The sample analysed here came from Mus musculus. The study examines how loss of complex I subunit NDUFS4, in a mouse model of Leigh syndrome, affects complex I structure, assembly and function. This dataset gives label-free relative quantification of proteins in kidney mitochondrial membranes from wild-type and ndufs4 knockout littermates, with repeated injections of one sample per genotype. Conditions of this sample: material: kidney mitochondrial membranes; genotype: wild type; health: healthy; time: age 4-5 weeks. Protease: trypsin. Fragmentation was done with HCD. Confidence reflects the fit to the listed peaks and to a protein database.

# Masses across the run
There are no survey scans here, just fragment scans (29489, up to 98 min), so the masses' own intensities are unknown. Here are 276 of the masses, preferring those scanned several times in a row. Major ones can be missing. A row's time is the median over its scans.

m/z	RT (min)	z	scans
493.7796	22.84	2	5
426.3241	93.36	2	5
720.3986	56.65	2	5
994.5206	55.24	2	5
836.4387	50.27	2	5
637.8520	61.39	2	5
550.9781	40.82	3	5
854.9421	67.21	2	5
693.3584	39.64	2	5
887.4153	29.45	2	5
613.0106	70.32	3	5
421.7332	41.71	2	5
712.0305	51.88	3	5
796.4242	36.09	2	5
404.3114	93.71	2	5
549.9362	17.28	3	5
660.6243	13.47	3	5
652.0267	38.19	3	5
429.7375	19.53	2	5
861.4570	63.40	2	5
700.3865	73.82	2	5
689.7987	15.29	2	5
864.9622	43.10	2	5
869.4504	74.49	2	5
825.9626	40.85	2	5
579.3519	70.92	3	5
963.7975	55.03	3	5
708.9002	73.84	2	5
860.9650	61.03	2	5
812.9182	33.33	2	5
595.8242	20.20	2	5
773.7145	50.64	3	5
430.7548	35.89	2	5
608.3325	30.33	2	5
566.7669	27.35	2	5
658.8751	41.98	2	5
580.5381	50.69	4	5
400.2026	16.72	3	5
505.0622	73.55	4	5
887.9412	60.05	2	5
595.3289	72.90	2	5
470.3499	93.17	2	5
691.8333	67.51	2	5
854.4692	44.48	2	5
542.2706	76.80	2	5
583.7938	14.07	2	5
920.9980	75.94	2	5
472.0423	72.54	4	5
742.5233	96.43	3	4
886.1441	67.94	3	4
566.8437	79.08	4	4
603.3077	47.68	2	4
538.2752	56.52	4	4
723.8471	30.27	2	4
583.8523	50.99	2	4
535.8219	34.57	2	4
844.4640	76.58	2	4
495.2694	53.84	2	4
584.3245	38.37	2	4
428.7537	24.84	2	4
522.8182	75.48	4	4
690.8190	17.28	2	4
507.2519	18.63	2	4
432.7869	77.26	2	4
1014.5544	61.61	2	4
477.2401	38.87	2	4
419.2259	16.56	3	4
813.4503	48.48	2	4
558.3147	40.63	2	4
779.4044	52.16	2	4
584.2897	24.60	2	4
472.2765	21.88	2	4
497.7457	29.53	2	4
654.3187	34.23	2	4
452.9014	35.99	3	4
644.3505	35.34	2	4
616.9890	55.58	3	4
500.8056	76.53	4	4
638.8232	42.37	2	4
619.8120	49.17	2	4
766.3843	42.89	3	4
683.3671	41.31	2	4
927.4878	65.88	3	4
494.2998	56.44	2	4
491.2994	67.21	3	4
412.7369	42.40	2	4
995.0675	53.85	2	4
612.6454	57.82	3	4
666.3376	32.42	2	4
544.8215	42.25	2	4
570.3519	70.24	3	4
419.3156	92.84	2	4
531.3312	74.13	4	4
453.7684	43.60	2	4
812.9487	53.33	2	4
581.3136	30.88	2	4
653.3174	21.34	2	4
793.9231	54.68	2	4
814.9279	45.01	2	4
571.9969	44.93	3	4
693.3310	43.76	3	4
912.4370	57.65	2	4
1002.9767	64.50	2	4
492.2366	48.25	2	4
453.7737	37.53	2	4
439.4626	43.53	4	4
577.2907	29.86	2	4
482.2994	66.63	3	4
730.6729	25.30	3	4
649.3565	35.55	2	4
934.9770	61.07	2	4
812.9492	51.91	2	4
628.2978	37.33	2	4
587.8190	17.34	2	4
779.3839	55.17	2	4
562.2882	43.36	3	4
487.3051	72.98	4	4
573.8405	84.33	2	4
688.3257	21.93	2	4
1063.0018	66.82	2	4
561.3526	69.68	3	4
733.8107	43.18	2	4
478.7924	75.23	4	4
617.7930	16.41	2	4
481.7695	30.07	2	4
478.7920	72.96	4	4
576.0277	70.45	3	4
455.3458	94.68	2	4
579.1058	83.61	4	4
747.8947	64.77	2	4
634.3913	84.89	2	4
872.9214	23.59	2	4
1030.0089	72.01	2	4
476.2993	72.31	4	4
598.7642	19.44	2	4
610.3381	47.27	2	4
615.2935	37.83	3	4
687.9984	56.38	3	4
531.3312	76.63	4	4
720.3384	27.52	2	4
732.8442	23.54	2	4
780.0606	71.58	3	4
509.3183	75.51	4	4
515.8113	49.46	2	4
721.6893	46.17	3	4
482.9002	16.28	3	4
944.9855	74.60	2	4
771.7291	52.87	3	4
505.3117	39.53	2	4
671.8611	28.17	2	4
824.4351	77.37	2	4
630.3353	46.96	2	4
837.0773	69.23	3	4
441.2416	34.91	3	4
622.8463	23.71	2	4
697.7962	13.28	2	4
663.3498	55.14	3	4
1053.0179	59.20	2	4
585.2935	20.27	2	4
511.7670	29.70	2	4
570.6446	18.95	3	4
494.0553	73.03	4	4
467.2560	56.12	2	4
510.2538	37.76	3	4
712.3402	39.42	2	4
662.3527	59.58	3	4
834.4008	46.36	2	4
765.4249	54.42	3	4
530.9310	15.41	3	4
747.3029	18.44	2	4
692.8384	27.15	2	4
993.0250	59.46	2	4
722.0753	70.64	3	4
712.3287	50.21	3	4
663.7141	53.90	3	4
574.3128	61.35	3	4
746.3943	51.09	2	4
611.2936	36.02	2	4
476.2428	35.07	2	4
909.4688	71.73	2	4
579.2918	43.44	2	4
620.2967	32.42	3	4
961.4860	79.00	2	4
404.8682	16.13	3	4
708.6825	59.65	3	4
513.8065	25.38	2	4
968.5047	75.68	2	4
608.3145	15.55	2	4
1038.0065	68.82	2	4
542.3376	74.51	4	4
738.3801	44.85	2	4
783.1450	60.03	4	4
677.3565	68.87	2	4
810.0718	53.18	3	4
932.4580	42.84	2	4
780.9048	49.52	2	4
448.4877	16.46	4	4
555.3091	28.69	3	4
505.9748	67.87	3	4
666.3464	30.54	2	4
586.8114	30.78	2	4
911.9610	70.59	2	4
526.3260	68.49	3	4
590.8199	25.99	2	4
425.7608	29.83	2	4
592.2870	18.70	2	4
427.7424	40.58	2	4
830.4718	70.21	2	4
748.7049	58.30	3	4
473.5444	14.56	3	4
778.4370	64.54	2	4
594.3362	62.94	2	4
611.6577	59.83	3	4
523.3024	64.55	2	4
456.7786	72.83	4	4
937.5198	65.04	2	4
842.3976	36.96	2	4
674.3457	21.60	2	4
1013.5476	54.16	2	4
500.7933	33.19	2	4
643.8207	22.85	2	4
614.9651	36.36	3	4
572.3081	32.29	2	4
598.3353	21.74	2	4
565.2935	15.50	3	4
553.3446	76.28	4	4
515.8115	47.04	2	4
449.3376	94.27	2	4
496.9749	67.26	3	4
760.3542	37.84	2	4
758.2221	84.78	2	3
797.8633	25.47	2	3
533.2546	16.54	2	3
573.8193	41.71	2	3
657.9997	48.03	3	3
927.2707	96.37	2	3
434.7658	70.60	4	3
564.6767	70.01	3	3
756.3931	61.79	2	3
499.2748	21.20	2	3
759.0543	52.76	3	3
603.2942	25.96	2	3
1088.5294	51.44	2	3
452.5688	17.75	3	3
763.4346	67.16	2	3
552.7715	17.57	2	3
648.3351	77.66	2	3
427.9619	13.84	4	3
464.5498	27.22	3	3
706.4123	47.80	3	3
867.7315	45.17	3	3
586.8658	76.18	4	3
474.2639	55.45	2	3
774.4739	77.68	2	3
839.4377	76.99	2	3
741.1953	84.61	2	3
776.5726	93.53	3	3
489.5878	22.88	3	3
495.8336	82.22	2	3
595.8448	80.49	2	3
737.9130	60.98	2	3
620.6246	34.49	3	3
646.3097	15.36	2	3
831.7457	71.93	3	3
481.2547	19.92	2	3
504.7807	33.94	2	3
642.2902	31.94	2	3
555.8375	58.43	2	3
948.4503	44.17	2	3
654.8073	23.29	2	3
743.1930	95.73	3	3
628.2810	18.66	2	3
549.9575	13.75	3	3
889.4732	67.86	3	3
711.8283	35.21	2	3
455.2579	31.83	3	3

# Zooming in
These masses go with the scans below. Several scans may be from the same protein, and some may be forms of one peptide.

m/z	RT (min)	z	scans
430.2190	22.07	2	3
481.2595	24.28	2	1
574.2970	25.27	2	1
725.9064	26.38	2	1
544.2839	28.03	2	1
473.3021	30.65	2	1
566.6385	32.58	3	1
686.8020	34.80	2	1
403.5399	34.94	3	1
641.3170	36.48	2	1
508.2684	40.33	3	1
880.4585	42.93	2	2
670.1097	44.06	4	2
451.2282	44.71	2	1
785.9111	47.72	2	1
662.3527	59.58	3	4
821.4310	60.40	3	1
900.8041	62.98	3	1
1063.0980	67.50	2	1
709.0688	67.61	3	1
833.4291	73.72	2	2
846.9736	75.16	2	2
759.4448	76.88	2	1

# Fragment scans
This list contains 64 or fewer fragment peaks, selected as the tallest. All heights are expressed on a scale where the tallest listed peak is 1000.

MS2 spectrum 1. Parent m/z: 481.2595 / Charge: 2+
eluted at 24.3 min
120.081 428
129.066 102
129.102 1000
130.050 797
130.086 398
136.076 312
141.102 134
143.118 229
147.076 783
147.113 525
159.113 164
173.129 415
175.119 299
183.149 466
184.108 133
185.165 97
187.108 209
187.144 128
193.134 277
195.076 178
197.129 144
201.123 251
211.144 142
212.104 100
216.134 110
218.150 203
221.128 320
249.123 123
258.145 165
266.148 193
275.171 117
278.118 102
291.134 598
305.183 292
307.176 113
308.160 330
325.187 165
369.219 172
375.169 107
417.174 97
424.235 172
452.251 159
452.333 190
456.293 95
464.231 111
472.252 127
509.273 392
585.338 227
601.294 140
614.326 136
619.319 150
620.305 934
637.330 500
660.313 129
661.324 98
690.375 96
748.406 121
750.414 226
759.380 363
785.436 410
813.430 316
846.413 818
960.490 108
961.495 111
Candidate sequences:
1. NPIQGFSAK, 99%
Matched peaks: imm(F) = 120.081 | y1-H2O = 129.102 | y1-NH3 = 130.086 | y1 = 147.113 | a2 = 184.108 | b2-NH3 = 195.076 | y2-NH3 = 201.123 | b2 = 212.104 | y2 = 218.150 | y3 = 305.183 | b3-H2O = 307.176 | b3-NH3 = 308.160 | b3 = 325.187 | y8²⁺ = 424.235 | y4 = 452.251 | p-H2O²⁺ = 472.252 | y5 = 509.273 | y6-H2O = 619.319 | y6-NH3 = 620.305 | y6 = 637.330 | y7 = 750.414

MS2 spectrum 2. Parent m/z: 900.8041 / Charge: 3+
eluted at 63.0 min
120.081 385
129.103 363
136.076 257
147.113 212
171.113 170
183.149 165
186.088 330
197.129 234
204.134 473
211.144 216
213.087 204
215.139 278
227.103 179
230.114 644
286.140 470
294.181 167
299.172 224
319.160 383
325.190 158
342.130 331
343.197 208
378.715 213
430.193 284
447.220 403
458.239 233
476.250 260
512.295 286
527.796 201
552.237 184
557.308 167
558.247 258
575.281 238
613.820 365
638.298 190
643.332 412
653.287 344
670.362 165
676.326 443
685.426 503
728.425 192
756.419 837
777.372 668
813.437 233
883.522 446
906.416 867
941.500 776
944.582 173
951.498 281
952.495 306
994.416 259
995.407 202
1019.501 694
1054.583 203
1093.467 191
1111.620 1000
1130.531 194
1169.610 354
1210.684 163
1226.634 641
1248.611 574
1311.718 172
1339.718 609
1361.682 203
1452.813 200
Candidate sequences:
1. RVQQMIGQIDGLITQLETTQQDGK, 99%
Matched peaks: b2-NH3²⁺ = 120.081 | y1-H2O = 129.103 | y1 = 147.113 | internal IG = 171.113 | internal GQ = 186.088 | internal IT-H2O = 197.129 | y2 = 204.134 | internal IT = 215.139 | internal TQ = 230.114 | internal IDG = 286.140 | internal IGQ = 299.172 | y3 = 319.160 | internal ITQ-H2O = 325.190 | internal ITQ = 343.197 | b6²⁺ = 378.715 | y4-NH3 = 430.193 | y4 = 447.220 | b4 = 512.295 | b9²⁺ = 527.796 | y5-NH3 = 558.247 | y5 = 575.281 | b11²⁺ = 613.820 | b5 = 643.332 | b12²⁺ = 670.362 | y6 = 676.326 | a6 = 728.425 | b6 = 756.419 | y7 = 777.372 | b7 = 813.437 | y8 = 906.416 | b8 = 941.500 | y9 = 1019.501 | b9 = 1054.583 | y10-NH3 = 1130.531 | b10 = 1169.610 | b11 = 1226.634 | y11 = 1248.611 | a12 = 1311.718 | b12 = 1339.718 | y12 = 1361.682

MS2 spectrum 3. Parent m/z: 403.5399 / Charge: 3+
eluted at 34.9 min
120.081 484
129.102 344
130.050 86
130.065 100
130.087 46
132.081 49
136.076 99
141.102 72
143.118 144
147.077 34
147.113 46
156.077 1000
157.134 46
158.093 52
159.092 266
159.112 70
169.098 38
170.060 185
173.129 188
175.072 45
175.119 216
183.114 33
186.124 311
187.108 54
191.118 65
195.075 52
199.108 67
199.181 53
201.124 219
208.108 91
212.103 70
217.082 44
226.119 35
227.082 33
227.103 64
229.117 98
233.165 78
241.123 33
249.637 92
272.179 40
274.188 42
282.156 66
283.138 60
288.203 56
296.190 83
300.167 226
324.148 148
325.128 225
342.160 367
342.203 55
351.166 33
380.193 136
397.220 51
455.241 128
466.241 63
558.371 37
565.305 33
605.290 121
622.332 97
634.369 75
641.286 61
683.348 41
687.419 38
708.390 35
Candidate sequences:
1. GKNPEDLIWH, 99%
Matched peaks: y1 = 156.077 | imm(W) = 159.092 | b2-NH3 = 169.098 | b2 = 186.124 | b3-H2O = 282.156 | b3-NH3 = 283.138 | b3 = 300.167 | y2-H2O = 324.148 | y2 = 342.160 | internal DLI = 342.203 | b4-NH3 = 380.193 | b4 = 397.220 | y3 = 455.241 | b6 = 641.286 | y5 = 683.348

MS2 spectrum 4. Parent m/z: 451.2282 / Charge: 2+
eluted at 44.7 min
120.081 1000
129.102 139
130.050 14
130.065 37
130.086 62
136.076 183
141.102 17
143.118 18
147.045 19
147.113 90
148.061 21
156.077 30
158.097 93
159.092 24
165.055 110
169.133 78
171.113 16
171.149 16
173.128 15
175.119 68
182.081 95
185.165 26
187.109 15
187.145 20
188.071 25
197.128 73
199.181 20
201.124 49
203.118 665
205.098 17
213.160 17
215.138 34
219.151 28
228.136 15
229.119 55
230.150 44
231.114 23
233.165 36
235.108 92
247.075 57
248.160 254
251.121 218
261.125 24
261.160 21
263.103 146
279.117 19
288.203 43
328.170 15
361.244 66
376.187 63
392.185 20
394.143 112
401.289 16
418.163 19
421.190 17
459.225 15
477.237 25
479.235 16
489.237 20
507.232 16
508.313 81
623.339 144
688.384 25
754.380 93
Candidate sequences:
1. FMDFLTK, 99%
Matched peaks: imm(F) = 120.081 | y1-H2O = 129.102 | y1-NH3 = 130.086 | y1 = 147.113 | internal LT-CO = 187.145 | internal LT-H2O = 197.128 | internal LT = 215.138 | y2-H2O = 230.150 | internal FL-CO = 233.165 | internal DF-CO = 235.108 | internal MD = 247.075 | y2 = 248.160 | a2 = 251.121 | internal FL = 261.160 | internal DF = 263.103 | b2 = 279.117 | y3 = 361.244 | internal DFL = 376.187 | b3 = 394.143 | internal DFLT = 477.237 | y4 = 508.313 | y5 = 623.339 | y6 = 754.380

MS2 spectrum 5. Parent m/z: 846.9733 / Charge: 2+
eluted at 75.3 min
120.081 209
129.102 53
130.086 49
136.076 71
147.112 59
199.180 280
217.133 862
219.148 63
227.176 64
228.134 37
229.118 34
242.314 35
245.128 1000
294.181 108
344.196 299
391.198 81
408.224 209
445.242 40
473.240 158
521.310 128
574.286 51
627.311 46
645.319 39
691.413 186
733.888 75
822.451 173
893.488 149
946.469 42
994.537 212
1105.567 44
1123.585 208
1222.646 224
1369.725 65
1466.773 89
Candidate sequences:
1. LIPFVETAMGLLNFK, 99%
Matched peaks: imm(F) = 120.081 | y1-H2O = 129.102 | y1-NH3 = 130.086 | y1 = 147.112 | a2 = 199.180 | internal PF-CO = 217.133 | b2 = 227.176 | internal LN = 228.134 | internal VE = 229.118 | internal PF = 245.128 | y2 = 294.181 | internal PFV = 344.196 | y3-NH3 = 391.198 | y3 = 408.224 | internal PFVE = 473.240 | y4 = 521.310 | internal PFVET = 574.286 | internal PFVETA = 645.319 | y6 = 691.413 | y13²⁺ = 733.888 | y7 = 822.451 | y8 = 893.488 | y9 = 994.537 | y10-H2O = 1105.567 | y10 = 1123.585 | y11 = 1222.646 | y12 = 1369.725 | y13 = 1466.773

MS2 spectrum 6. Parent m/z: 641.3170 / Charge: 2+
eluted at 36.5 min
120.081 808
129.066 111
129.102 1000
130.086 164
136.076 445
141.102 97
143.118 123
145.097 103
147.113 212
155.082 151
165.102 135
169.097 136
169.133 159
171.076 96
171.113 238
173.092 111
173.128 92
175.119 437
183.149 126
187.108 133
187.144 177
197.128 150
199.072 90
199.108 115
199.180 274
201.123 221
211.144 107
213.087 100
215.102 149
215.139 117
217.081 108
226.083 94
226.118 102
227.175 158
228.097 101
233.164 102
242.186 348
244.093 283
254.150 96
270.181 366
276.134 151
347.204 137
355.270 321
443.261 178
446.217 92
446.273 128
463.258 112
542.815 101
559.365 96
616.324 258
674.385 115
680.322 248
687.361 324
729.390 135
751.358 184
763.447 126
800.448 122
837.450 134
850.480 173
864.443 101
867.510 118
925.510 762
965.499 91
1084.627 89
Candidate sequences:
1. ATSGTLAGIM(+15.99)GMR, 60%
2. ATSGTLAGIMGM(+15.99)R, 25%
Matched peaks under the best match: a2 = 145.097 | b2-H2O = 155.082 | b2 = 173.092 | y1 = 175.119 | y4-CH4SO = 446.217 | y6-CH4SO = 616.324 | y6 = 680.322 | y7-CH4SO = 687.361 | y7 = 751.358 | y8-CH4SO = 800.448 | y8 = 864.443 | y9 = 965.499

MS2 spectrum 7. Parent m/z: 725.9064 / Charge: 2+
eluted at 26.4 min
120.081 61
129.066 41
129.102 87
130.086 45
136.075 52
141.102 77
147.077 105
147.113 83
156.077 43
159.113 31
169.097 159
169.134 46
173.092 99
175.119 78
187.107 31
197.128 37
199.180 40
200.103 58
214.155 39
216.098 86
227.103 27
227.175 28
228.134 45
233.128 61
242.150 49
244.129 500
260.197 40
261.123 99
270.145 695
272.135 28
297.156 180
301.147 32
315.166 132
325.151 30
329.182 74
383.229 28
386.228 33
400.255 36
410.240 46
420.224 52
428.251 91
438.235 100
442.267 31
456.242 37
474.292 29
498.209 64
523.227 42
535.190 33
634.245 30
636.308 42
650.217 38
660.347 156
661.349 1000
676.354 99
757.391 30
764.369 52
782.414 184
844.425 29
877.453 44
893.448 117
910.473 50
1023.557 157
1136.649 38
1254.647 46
Candidate sequences:
1. VSQILQGGGHDVIK, 99%
Matched peaks: y1-H2O = 129.102 | y1-NH3 = 130.086 | y1 = 147.113 | a2 = 159.113 | b2-H2O = 169.097 | b2 = 187.107 | y2 = 260.197 | b3-H2O = 297.156 | b3 = 315.166 | internal SQI = 329.182 | a4 = 400.255 | b4-H2O = 410.240 | b4 = 428.251 | internal SQIL = 442.267 | y4 = 474.292 | y8 = 782.414 | y9-NH3 = 893.448 | y9 = 910.473 | y10 = 1023.557 | y11 = 1136.649

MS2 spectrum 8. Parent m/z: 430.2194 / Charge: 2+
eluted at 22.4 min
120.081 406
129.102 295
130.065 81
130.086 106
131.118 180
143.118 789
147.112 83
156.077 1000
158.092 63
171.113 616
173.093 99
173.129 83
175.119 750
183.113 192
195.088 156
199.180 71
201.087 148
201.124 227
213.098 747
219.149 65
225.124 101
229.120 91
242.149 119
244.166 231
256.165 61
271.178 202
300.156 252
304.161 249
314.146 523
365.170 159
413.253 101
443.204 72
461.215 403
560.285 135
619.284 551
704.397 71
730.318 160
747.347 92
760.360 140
Candidate sequences:
1. VAEQQER, 90%
Matched peaks: a2 = 143.118 | y1-NH3 = 158.092 | b2 = 171.113 | y1 = 175.119 | b3 = 300.156 | y2 = 304.161 | y6 = 760.360

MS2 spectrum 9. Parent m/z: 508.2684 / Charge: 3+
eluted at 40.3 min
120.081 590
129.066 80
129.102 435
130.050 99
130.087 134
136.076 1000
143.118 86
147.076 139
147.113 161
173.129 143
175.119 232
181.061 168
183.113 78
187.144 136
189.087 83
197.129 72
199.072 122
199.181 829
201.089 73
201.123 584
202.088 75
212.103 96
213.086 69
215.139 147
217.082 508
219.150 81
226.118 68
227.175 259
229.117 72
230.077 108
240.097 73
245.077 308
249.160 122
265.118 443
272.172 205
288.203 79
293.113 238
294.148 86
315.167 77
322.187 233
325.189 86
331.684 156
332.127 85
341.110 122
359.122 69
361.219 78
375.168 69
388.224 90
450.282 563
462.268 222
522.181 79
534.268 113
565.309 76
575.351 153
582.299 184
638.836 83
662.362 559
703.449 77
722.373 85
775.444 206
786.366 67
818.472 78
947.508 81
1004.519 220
Candidate sequences:
1. LLYEGGDIPDFRK, 99%
Matched peaks: imm(F) = 120.081 | y1-H2O = 129.102 | y1-NH3 = 130.087 | imm(Y) = 136.076 | y1 = 147.113 | a2 = 199.181 | internal DI-CO = 201.123 | internal PD = 213.086 | b2 = 227.175 | internal DI = 229.117 | internal GGD = 230.077 | internal YE-CO = 265.118 | internal YE = 293.113 | y5²⁺ = 331.684 | internal EGGD = 359.122 | y6²⁺ = 388.224 | y3 = 450.282 | y4 = 565.309 | y5 = 662.362 | y6 = 775.444 | y9 = 1004.519

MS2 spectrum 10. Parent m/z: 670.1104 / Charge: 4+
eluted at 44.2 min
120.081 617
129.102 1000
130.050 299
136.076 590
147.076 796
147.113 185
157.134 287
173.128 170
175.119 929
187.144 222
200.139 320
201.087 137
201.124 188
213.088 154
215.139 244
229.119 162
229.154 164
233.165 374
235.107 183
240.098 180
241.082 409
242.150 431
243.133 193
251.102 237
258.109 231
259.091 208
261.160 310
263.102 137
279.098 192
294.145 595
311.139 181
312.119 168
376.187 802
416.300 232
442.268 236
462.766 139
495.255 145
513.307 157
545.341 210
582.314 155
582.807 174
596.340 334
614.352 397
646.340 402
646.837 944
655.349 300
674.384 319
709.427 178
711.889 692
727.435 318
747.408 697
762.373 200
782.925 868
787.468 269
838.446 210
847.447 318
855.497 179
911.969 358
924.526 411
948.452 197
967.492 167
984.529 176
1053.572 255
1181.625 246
Candidate sequences:
1. AKLEATLQEEAAIQQEHLEELKR, 99%
Matched peaks: y1 = 175.119 | internal TL-CO = 187.144 | b2 = 200.139 | internal EA = 201.087 | internal TL = 215.139 | internal QE-H2O = 240.098 | internal EE-H2O = 241.082 | internal LQ = 242.150 | internal LE = 243.133 | internal QE = 258.109 | internal EE = 259.091 | y3 = 416.300 | b4 = 442.268 | y7²⁺ = 462.766 | b5 = 513.307 | y4 = 545.341 | y9-H2O²⁺ = 582.314 | y9-NH3²⁺ = 582.807 | b6-H2O = 596.340 | b6 = 614.352 | y10-H2O²⁺ = 646.340 | y10-NH3²⁺ = 646.837 | y10²⁺ = 655.349 | y5 = 674.384 | b7-H2O = 709.427 | y11²⁺ = 711.889 | b7 = 727.435 | y12²⁺ = 747.408 | y13²⁺ = 782.925 | y6 = 787.468 | y14-H2O²⁺ = 838.446 | y14²⁺ = 847.447 | b8 = 855.497 | y15²⁺ = 911.969 | y7 = 924.526 | b9 = 984.529 | y8 = 1053.572 | y9 = 1181.625

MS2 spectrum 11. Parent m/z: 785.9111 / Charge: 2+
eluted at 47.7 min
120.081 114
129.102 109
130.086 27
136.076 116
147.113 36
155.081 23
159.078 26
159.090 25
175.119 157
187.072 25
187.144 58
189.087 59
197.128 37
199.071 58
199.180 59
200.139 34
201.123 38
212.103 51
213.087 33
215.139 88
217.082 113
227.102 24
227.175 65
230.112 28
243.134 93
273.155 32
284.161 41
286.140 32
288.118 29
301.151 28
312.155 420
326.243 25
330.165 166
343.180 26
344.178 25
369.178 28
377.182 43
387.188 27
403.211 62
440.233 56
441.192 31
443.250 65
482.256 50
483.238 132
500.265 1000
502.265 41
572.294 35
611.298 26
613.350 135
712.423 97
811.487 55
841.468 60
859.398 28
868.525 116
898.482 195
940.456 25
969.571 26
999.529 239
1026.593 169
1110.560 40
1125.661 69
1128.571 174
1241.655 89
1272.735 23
Candidate sequences:
1. DTILETGEVIPPMR, 99%
Matched peaks: internal TG = 159.078 | y1 = 175.119 | internal GE = 187.072 | internal TI-CO = 187.144 | a2 = 189.087 | internal TI-H2O = 197.128 | b2-H2O = 199.071 | internal IL-CO = 199.180 | internal TI = 215.139 | b2 = 217.082 | internal IL = 227.175 | internal LE = 243.134 | internal GEV = 286.140 | internal ETG = 288.118 | b3-H2O = 312.155 | b3 = 330.165 | internal TGEV = 387.188 | y3 = 403.211 | b4 = 443.250 | y4-H2O = 482.256 | y4-NH3 = 483.238 | y4 = 500.265 | b5 = 572.294 | y5 = 613.350 | y6 = 712.423 | y7 = 841.468 | b8 = 859.398 | y8 = 898.482 | b9-H2O = 940.456 | y9 = 999.529 | y10-H2O = 1110.560 | y10 = 1128.571 | y11 = 1241.655

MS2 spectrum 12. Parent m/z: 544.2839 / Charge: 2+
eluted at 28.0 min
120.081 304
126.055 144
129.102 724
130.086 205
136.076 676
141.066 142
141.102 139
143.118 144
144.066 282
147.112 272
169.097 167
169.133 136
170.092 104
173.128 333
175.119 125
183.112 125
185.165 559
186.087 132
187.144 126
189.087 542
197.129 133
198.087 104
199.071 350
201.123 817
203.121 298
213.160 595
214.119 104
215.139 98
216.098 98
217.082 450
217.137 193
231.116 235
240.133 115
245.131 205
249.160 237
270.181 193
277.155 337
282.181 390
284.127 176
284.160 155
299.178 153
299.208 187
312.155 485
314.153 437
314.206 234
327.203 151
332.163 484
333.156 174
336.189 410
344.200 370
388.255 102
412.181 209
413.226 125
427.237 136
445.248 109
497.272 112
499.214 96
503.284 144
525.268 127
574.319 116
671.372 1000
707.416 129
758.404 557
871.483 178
Candidate sequences:
1. DTLSPADQLK, 99%
Matched peaks: y1-H2O = 129.102 | y1-NH3 = 130.086 | y1 = 147.112 | a2 = 189.087 | b2-H2O = 199.071 | b2 = 217.082 | internal PAD = 284.127 | b3-H2O = 312.155 | y6²⁺ = 336.189 | y3 = 388.255 | internal PADQ = 412.181 | y4 = 503.284 | internal PADQL = 525.268 | y5 = 574.319 | y6 = 671.372 | y7 = 758.404 | y8 = 871.483

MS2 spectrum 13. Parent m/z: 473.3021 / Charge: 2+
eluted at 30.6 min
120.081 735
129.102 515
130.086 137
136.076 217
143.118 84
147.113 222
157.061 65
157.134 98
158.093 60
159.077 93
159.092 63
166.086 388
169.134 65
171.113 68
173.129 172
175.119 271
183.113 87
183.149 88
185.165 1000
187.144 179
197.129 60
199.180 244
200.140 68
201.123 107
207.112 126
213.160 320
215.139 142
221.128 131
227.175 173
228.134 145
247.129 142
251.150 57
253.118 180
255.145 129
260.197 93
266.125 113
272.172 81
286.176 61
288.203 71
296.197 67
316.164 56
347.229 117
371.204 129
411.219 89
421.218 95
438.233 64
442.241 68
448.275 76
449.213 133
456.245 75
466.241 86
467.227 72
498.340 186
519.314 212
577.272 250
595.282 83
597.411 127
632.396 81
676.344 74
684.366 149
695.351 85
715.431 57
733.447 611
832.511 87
Candidate sequences:
1. IVTLATSIK, 99%
Matched peaks: y1-H2O = 129.102 | y1-NH3 = 130.086 | y1 = 147.113 | a2 = 185.165 | b2 = 213.160 | y2 = 260.197 | internal TLA = 286.176 | b3-H2O = 296.197 | y3 = 347.229 | y4 = 448.275 | y5 = 519.314 | y6 = 632.396 | y7-H2O = 715.431 | y7 = 733.447 | y8 = 832.511

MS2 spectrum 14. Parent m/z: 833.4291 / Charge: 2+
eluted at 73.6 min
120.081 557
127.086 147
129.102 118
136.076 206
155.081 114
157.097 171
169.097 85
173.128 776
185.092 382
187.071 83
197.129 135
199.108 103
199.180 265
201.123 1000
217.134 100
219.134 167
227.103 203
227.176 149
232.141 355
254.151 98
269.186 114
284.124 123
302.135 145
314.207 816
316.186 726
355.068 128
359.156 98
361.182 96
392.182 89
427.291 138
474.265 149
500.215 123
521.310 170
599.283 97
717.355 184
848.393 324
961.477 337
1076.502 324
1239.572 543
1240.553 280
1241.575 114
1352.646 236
Candidate sequences:
1. SLIIYDIMNELEGR, 99%
Matched peaks: imm(Y) = 136.076 | a2 = 173.128 | internal EG = 187.071 | internal LI-CO = 199.180 | b2 = 201.123 | internal LI = 227.176 | y2 = 232.141 | b3 = 314.207 | y3 = 361.182 | internal IYD = 392.182 | b4 = 427.291 | y4 = 474.265 | y6 = 717.355 | y7 = 848.393 | y8 = 961.477 | y9 = 1076.502 | y10 = 1239.572 | y11 = 1352.646

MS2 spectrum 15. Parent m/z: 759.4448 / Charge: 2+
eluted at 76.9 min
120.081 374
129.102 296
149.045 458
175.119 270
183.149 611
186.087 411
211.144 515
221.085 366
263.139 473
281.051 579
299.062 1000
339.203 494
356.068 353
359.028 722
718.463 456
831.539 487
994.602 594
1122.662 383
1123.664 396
Candidate sequences:
1. ANPLQYIAVLFLR, 99%
Matched peaks: imm(F) = 120.081 | y1 = 175.119 | b2 = 186.087 | internal PLQ = 339.203 | y6 = 718.463 | y7 = 831.539 | y8 = 994.602 | y9 = 1122.662 | y9 13C = 1123.664

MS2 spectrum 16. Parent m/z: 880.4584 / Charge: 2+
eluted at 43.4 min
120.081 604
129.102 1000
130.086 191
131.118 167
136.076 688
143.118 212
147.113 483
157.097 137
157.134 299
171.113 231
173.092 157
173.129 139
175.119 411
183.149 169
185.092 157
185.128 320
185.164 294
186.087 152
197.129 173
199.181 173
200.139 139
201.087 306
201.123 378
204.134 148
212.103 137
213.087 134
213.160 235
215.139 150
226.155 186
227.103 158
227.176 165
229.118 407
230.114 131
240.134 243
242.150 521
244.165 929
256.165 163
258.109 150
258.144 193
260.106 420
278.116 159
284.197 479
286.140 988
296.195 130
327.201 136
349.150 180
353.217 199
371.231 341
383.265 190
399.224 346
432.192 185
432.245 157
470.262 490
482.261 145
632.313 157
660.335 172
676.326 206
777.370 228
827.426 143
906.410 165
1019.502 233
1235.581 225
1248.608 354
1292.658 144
Against scan 2, the neutral mass is about 940.49 Da lighter. Shared peaks include scan 2's y1, y2, y6, y7, y8, y9 and y11. Shifted by that mass: scan 2's b10 to 229.118 (b2 here), b11 to 286.140 (b3 here), b12 to 399.224 (b4 here).
Candidate sequences:
1. IDGLITQLETTQQDGK, 99%
Matched peaks: y1-H2O = 129.102 | y1-NH3 = 130.086 | y1 = 147.113 | a2 = 201.123 | y2 = 204.134 | b2 = 229.118 | a3 = 258.144 | internal GLI = 284.197 | b3 = 286.140 | a4 = 371.231 | b4 = 399.224 | y6 = 676.326 | y7 = 777.370 | y8 = 906.410 | y9 = 1019.502 | y11 = 1248.608

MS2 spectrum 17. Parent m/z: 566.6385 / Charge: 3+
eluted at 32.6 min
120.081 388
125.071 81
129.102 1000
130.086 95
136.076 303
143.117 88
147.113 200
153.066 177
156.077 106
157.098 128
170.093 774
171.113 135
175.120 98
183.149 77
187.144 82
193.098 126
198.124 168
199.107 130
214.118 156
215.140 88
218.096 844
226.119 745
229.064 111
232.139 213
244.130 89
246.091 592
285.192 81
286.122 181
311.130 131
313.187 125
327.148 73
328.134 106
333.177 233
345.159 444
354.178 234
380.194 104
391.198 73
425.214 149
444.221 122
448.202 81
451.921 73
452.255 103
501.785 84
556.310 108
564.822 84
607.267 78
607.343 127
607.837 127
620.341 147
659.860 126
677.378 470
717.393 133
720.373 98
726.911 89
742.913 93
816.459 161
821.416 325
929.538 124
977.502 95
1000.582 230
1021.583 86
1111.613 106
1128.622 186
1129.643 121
Candidate sequences:
1. NMVPQQALVIRDGEK, 99%
Matched peaks: y1-H2O = 129.102 | y1-NH3 = 130.086 | y1 = 147.113 | a2 = 218.096 | b2-NH3 = 229.064 | b2 = 246.091 | internal QAL = 313.187 | b3-H2O = 327.148 | b3-NH3 = 328.134 | y3 = 333.177 | b3 = 345.159 | internal PQQ = 354.178 | internal PQQA = 425.214 | y4 = 448.202 | y12³⁺ = 451.921 | y12³⁺ 13C = 452.255 | y10-NH3²⁺ = 556.310 | y10²⁺ = 564.822 | y11-NH3²⁺ = 620.341 | y12²⁺ = 677.378 | y6 = 717.393 | y13²⁺ = 726.911 | y7 = 816.459 | y8 = 929.538 | y9 = 1000.582 | y10-NH3 = 1111.613

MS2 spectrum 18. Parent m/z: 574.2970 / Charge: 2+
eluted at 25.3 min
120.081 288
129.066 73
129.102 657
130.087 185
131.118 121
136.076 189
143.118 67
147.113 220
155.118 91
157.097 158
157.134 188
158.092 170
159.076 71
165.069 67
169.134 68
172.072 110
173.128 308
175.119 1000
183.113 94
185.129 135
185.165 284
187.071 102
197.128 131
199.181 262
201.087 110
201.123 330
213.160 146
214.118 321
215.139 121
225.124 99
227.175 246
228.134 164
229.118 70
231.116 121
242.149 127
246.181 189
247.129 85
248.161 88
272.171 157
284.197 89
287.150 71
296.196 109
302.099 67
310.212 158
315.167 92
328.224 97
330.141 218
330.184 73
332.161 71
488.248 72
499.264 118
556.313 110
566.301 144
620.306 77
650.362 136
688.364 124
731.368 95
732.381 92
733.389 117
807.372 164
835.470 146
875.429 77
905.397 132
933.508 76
Candidate sequences:
1. GVAIDTVEDTK, 80%
Matched peaks: a2 = 129.102 | y1-NH3 = 130.087 | y1 = 147.113 | b2 = 157.097 | b3 = 228.134 | y2 = 248.161 | y5-H2O²⁺ = 287.150 | y7 = 807.372

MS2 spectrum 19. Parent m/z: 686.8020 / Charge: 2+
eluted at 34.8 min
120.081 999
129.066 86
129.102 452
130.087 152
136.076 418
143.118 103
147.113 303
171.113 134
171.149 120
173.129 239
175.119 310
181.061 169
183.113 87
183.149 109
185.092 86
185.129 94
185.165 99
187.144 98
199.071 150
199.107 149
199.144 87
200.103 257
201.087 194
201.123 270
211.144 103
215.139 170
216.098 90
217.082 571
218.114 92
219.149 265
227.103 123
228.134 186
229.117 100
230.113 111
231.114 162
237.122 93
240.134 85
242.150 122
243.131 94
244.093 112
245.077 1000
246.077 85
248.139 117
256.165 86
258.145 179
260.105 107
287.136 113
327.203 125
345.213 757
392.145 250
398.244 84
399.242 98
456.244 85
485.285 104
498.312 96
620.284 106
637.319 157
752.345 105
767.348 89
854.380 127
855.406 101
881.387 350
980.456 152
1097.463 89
Candidate sequences:
1. QFNESFAEMNR, 80%
Matched peaks: imm(F) = 120.081 | y1 = 175.119 | a2 = 248.139 | y5 = 620.284 | y6 = 767.348 | y7 = 854.380 | y9 = 1097.463

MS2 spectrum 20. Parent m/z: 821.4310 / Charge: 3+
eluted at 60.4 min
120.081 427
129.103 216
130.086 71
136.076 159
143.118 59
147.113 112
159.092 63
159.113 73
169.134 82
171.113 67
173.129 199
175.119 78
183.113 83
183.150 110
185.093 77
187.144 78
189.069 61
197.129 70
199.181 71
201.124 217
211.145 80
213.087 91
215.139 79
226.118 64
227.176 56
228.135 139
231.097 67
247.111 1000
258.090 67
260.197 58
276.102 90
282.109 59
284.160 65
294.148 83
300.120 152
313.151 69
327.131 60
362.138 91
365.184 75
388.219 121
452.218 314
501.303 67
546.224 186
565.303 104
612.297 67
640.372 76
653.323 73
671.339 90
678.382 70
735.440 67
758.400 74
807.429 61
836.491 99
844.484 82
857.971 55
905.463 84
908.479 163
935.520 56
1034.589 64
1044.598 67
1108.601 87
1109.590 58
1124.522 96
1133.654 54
Candidate sequences:
1. LGPSQSTPTGESVISITELISAM(+15.99)K, 90%
Matched peaks: y1-H2O = 129.103 | y1-NH3 = 130.086 | a2 = 143.118 | y1 = 147.113 | b2 = 171.113 | y2 = 294.148 | internal PSQ = 313.151 | y3 = 365.184 | y4-CH4SO = 388.219 | y4 = 452.218 | y5-CH4SO = 501.303 | y5 = 565.303 | b7-H2O = 653.323 | b7 = 671.339 | y6 = 678.382 | y7 = 807.429 | y8-CH4SO = 844.484 | y8 = 908.479 | y10-CH4SO = 1044.598 | y10 = 1108.601 | b12-H2O = 1124.522

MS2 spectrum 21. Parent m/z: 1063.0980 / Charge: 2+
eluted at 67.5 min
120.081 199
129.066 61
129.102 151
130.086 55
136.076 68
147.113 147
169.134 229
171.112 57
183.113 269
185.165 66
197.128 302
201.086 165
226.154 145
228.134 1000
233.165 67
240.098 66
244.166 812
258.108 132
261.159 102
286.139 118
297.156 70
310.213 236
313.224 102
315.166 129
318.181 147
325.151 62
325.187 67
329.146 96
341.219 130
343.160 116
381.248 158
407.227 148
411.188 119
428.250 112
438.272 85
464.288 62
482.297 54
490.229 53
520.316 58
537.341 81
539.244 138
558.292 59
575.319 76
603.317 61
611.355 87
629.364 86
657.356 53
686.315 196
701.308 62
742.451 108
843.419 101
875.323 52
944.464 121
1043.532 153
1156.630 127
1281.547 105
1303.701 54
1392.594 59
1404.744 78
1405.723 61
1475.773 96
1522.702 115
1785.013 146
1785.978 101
Candidate sequences:
1. GAVIPVLATFIVTGEEQGVPK, 99%
Matched peaks: imm(F) = 120.081 | b2 = 129.066 | y1-H2O = 129.102 | y1-NH3 = 130.086 | y1 = 147.113 | internal PV-CO = 169.134 | internal AV = 171.112 | internal PV = 197.128 | y2-H2O = 226.154 | b3 = 228.134 | internal FI-CO = 233.165 | internal EQ-H2O = 240.098 | y2 = 244.166 | internal EQ = 258.108 | internal FI = 261.159 | internal VIP = 310.213 | a4 = 313.224 | b4 = 341.219 | internal AVIP = 381.248 | b5 = 438.272 | internal PVLAT = 482.297 | b6 = 537.341 | internal PVLATF = 629.364 | y6 = 657.356 | y8 = 843.419 | y9 = 944.464 | y10 = 1043.532 | y11 = 1156.630 | y12 = 1303.701 | y13 = 1404.744 | y14 = 1475.773

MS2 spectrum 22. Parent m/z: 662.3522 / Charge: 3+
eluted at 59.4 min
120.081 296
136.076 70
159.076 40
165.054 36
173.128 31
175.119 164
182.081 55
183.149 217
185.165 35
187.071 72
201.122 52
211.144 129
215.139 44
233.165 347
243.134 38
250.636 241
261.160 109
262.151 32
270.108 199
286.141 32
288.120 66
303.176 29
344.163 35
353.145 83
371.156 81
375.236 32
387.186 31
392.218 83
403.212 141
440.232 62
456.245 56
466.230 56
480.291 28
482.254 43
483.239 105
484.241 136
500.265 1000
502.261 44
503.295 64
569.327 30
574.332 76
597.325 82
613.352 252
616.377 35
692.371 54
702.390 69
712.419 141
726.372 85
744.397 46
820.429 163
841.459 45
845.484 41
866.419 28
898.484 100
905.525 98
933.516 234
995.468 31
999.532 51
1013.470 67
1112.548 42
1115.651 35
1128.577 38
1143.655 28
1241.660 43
Relative to scan 11, the neutral mass is about 414.23 Da heavier. Shared peaks include scan 11's y4, y5, y6, y7, y8, y9, y10 and y11. Moved by the same mass: that scan's b3 to 744.397 (b7 here).
Candidate sequences:
1. IFPGDTILETGEVIPPMR, 99%
Matched peaks: imm(F) = 120.081 | internal TG = 159.076 | y1 = 175.119 | internal IP-CO = 183.149 | internal GE = 187.071 | internal IP = 211.144 | internal TI = 215.139 | a2 = 233.165 | internal LE = 243.134 | y4²⁺ = 250.636 | b2 = 261.160 | internal PGD = 270.108 | internal GEV = 286.141 | internal ETG = 288.120 | internal PGDT = 371.156 | internal GDTI = 387.186 | y3 = 403.212 | y4-H2O = 482.254 | y4-NH3 = 483.239 | internal PGDTI = 484.241 | y4 = 500.265 | internal PGDTIL = 597.325 | y5 = 613.352 | y6 = 712.419 | b7 = 744.397 | y7 = 841.459 | y8 = 898.484 | y9 = 999.532 | y10 = 1128.577 | y11 = 1241.660

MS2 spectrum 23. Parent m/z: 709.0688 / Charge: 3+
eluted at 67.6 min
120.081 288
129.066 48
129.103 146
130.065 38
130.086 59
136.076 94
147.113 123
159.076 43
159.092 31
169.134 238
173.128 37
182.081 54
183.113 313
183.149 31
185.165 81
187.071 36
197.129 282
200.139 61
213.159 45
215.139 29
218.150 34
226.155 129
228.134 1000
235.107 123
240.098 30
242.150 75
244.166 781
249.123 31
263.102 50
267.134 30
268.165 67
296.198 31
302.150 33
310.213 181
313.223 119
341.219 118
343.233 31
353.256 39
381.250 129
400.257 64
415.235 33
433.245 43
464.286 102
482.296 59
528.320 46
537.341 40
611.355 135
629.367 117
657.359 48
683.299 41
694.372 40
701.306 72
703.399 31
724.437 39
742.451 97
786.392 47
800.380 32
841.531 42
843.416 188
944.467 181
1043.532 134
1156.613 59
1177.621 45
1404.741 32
Same neutral mass as scan 21, in a different charge state and at about the same time. The peaks in common include scan 21's y1, y2, y6, y8, y9, y10, y11 and y13.
Candidate sequences:
1. GAVIPVLATFIVTGEEQGVPK, 99%
Matched peaks: imm(F) = 120.081 | b2 = 129.066 | y1-H2O = 129.103 | y1-NH3 = 130.086 | y1 = 147.113 | internal TG = 159.076 | internal PV-CO = 169.134 | internal VI-CO = 185.165 | internal GE = 187.071 | internal PV = 197.129 | a3 = 200.139 | internal VI = 213.159 | y2-H2O = 226.155 | b3 = 228.134 | y2 = 244.166 | internal TF = 249.123 | internal VIP = 310.213 | a4 = 313.223 | b4 = 341.219 | y3 = 343.233 | internal AVIP = 381.250 | y4 = 400.257 | internal LATF = 433.245 | internal PVLAT = 482.296 | y5 = 528.320 | b6 = 537.341 | internal PVLATF = 629.367 | y6 = 657.359 | p-NH3³⁺ = 703.399 | y7 = 786.392 | y8 = 843.416 | y9 = 944.467 | y10 = 1043.532 | y11 = 1156.613 | y13 = 1404.741

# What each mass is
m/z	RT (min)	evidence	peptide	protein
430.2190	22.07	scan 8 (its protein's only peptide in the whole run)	VAEQQER	Mterf3 (rests on one peptide)
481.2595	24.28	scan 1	NPIQGFSAK	Cox4i1
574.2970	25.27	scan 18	GVAIDTVEDTK (uncertain)	Mmut, if the peptide is right
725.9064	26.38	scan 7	VSQILQGGGHDVIK	Ugt3a1
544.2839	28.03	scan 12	DTLSPADQLK	Letm1
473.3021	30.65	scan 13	IVTLATSIK	Clybl
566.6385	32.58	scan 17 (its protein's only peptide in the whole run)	NMVPQQALVIRDGEK	Atp1a4 (rests on one peptide)
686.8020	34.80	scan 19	QFNESFAEMNR (uncertain)	Cox4i1, if the peptide is right
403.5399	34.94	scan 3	GKNPEDLIWH	Mmut
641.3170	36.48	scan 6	ATSGTLAGIM(+15.99)GMR (site uncertain)	Tmem14c
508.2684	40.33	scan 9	LLYEGGDIPDFRK	Ugt3a1
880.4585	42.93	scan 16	IDGLITQLETTQQDGK	Letm1
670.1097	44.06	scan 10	AKLEATLQEEAAIQQEHLEELKR	Letm1
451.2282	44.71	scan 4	FMDFLTK	Tst
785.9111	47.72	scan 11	DTILETGEVIPPMR	Ndufb6
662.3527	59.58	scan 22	IFPGDTILETGEVIPPMR	Ndufb6
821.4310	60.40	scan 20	LGPSQSTPTGESVISITELISAM(+15.99)K	Letm1
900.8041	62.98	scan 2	RVQQMIGQIDGLITQLETTQQDGK	Letm1
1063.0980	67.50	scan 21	GAVIPVLATFIVTGEEQGVPK	Mmut
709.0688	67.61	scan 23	GAVIPVLATFIVTGEEQGVPK	Mmut
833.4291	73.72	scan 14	SLIIYDIMNELEGR	Ptcd3
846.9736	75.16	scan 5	LIPFVETAMGLLNFK	Clybl
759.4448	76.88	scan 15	ANPLQYIAVLFLR	Ptcd3

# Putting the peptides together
- Scans 2, 10, 12, 16 and 20: 5 peptides of Mitochondrial proton/calcium exchanger protein (Letm1, Q9Z2I0). These scans cover residues 424-433, 463-485 and 610-657 of its 738 residues.
- Scans 3, 21 and 23: 2 peptides of Methylmalonyl-CoA mutase, mitochondrial (Mmut, P16332). These scans cover residues 51-60 and 188-208 of its 748 residues. Scan 18 may belong here too.
- Scans 5 and 13: 2 peptides of Citramalyl-CoA lyase, mitochondrial (Clybl, Q8R4N0). These scans cover residues 164-178 and 328-336 of its 338 residues.
- Scans 7 and 9: 2 peptides of UDP-glucuronosyltransferase 3A1 (Ugt3a1, Q3UP75). These scans cover residues 42-68 of its 523 residues.
- Scans 11 and 22: 2 peptides of NADH dehydrogenase [ubiquinone] 1 beta subcomplex subunit 6 (Ndufb6, Q3UIU2). These scans cover residues 104-121 of its 128 residues.
- Scans 14 and 15: 2 peptides of Small ribosomal subunit protein mS39 (Ptcd3, Q14C51). These scans cover residues 390-403 and 573-585 of its 685 residues.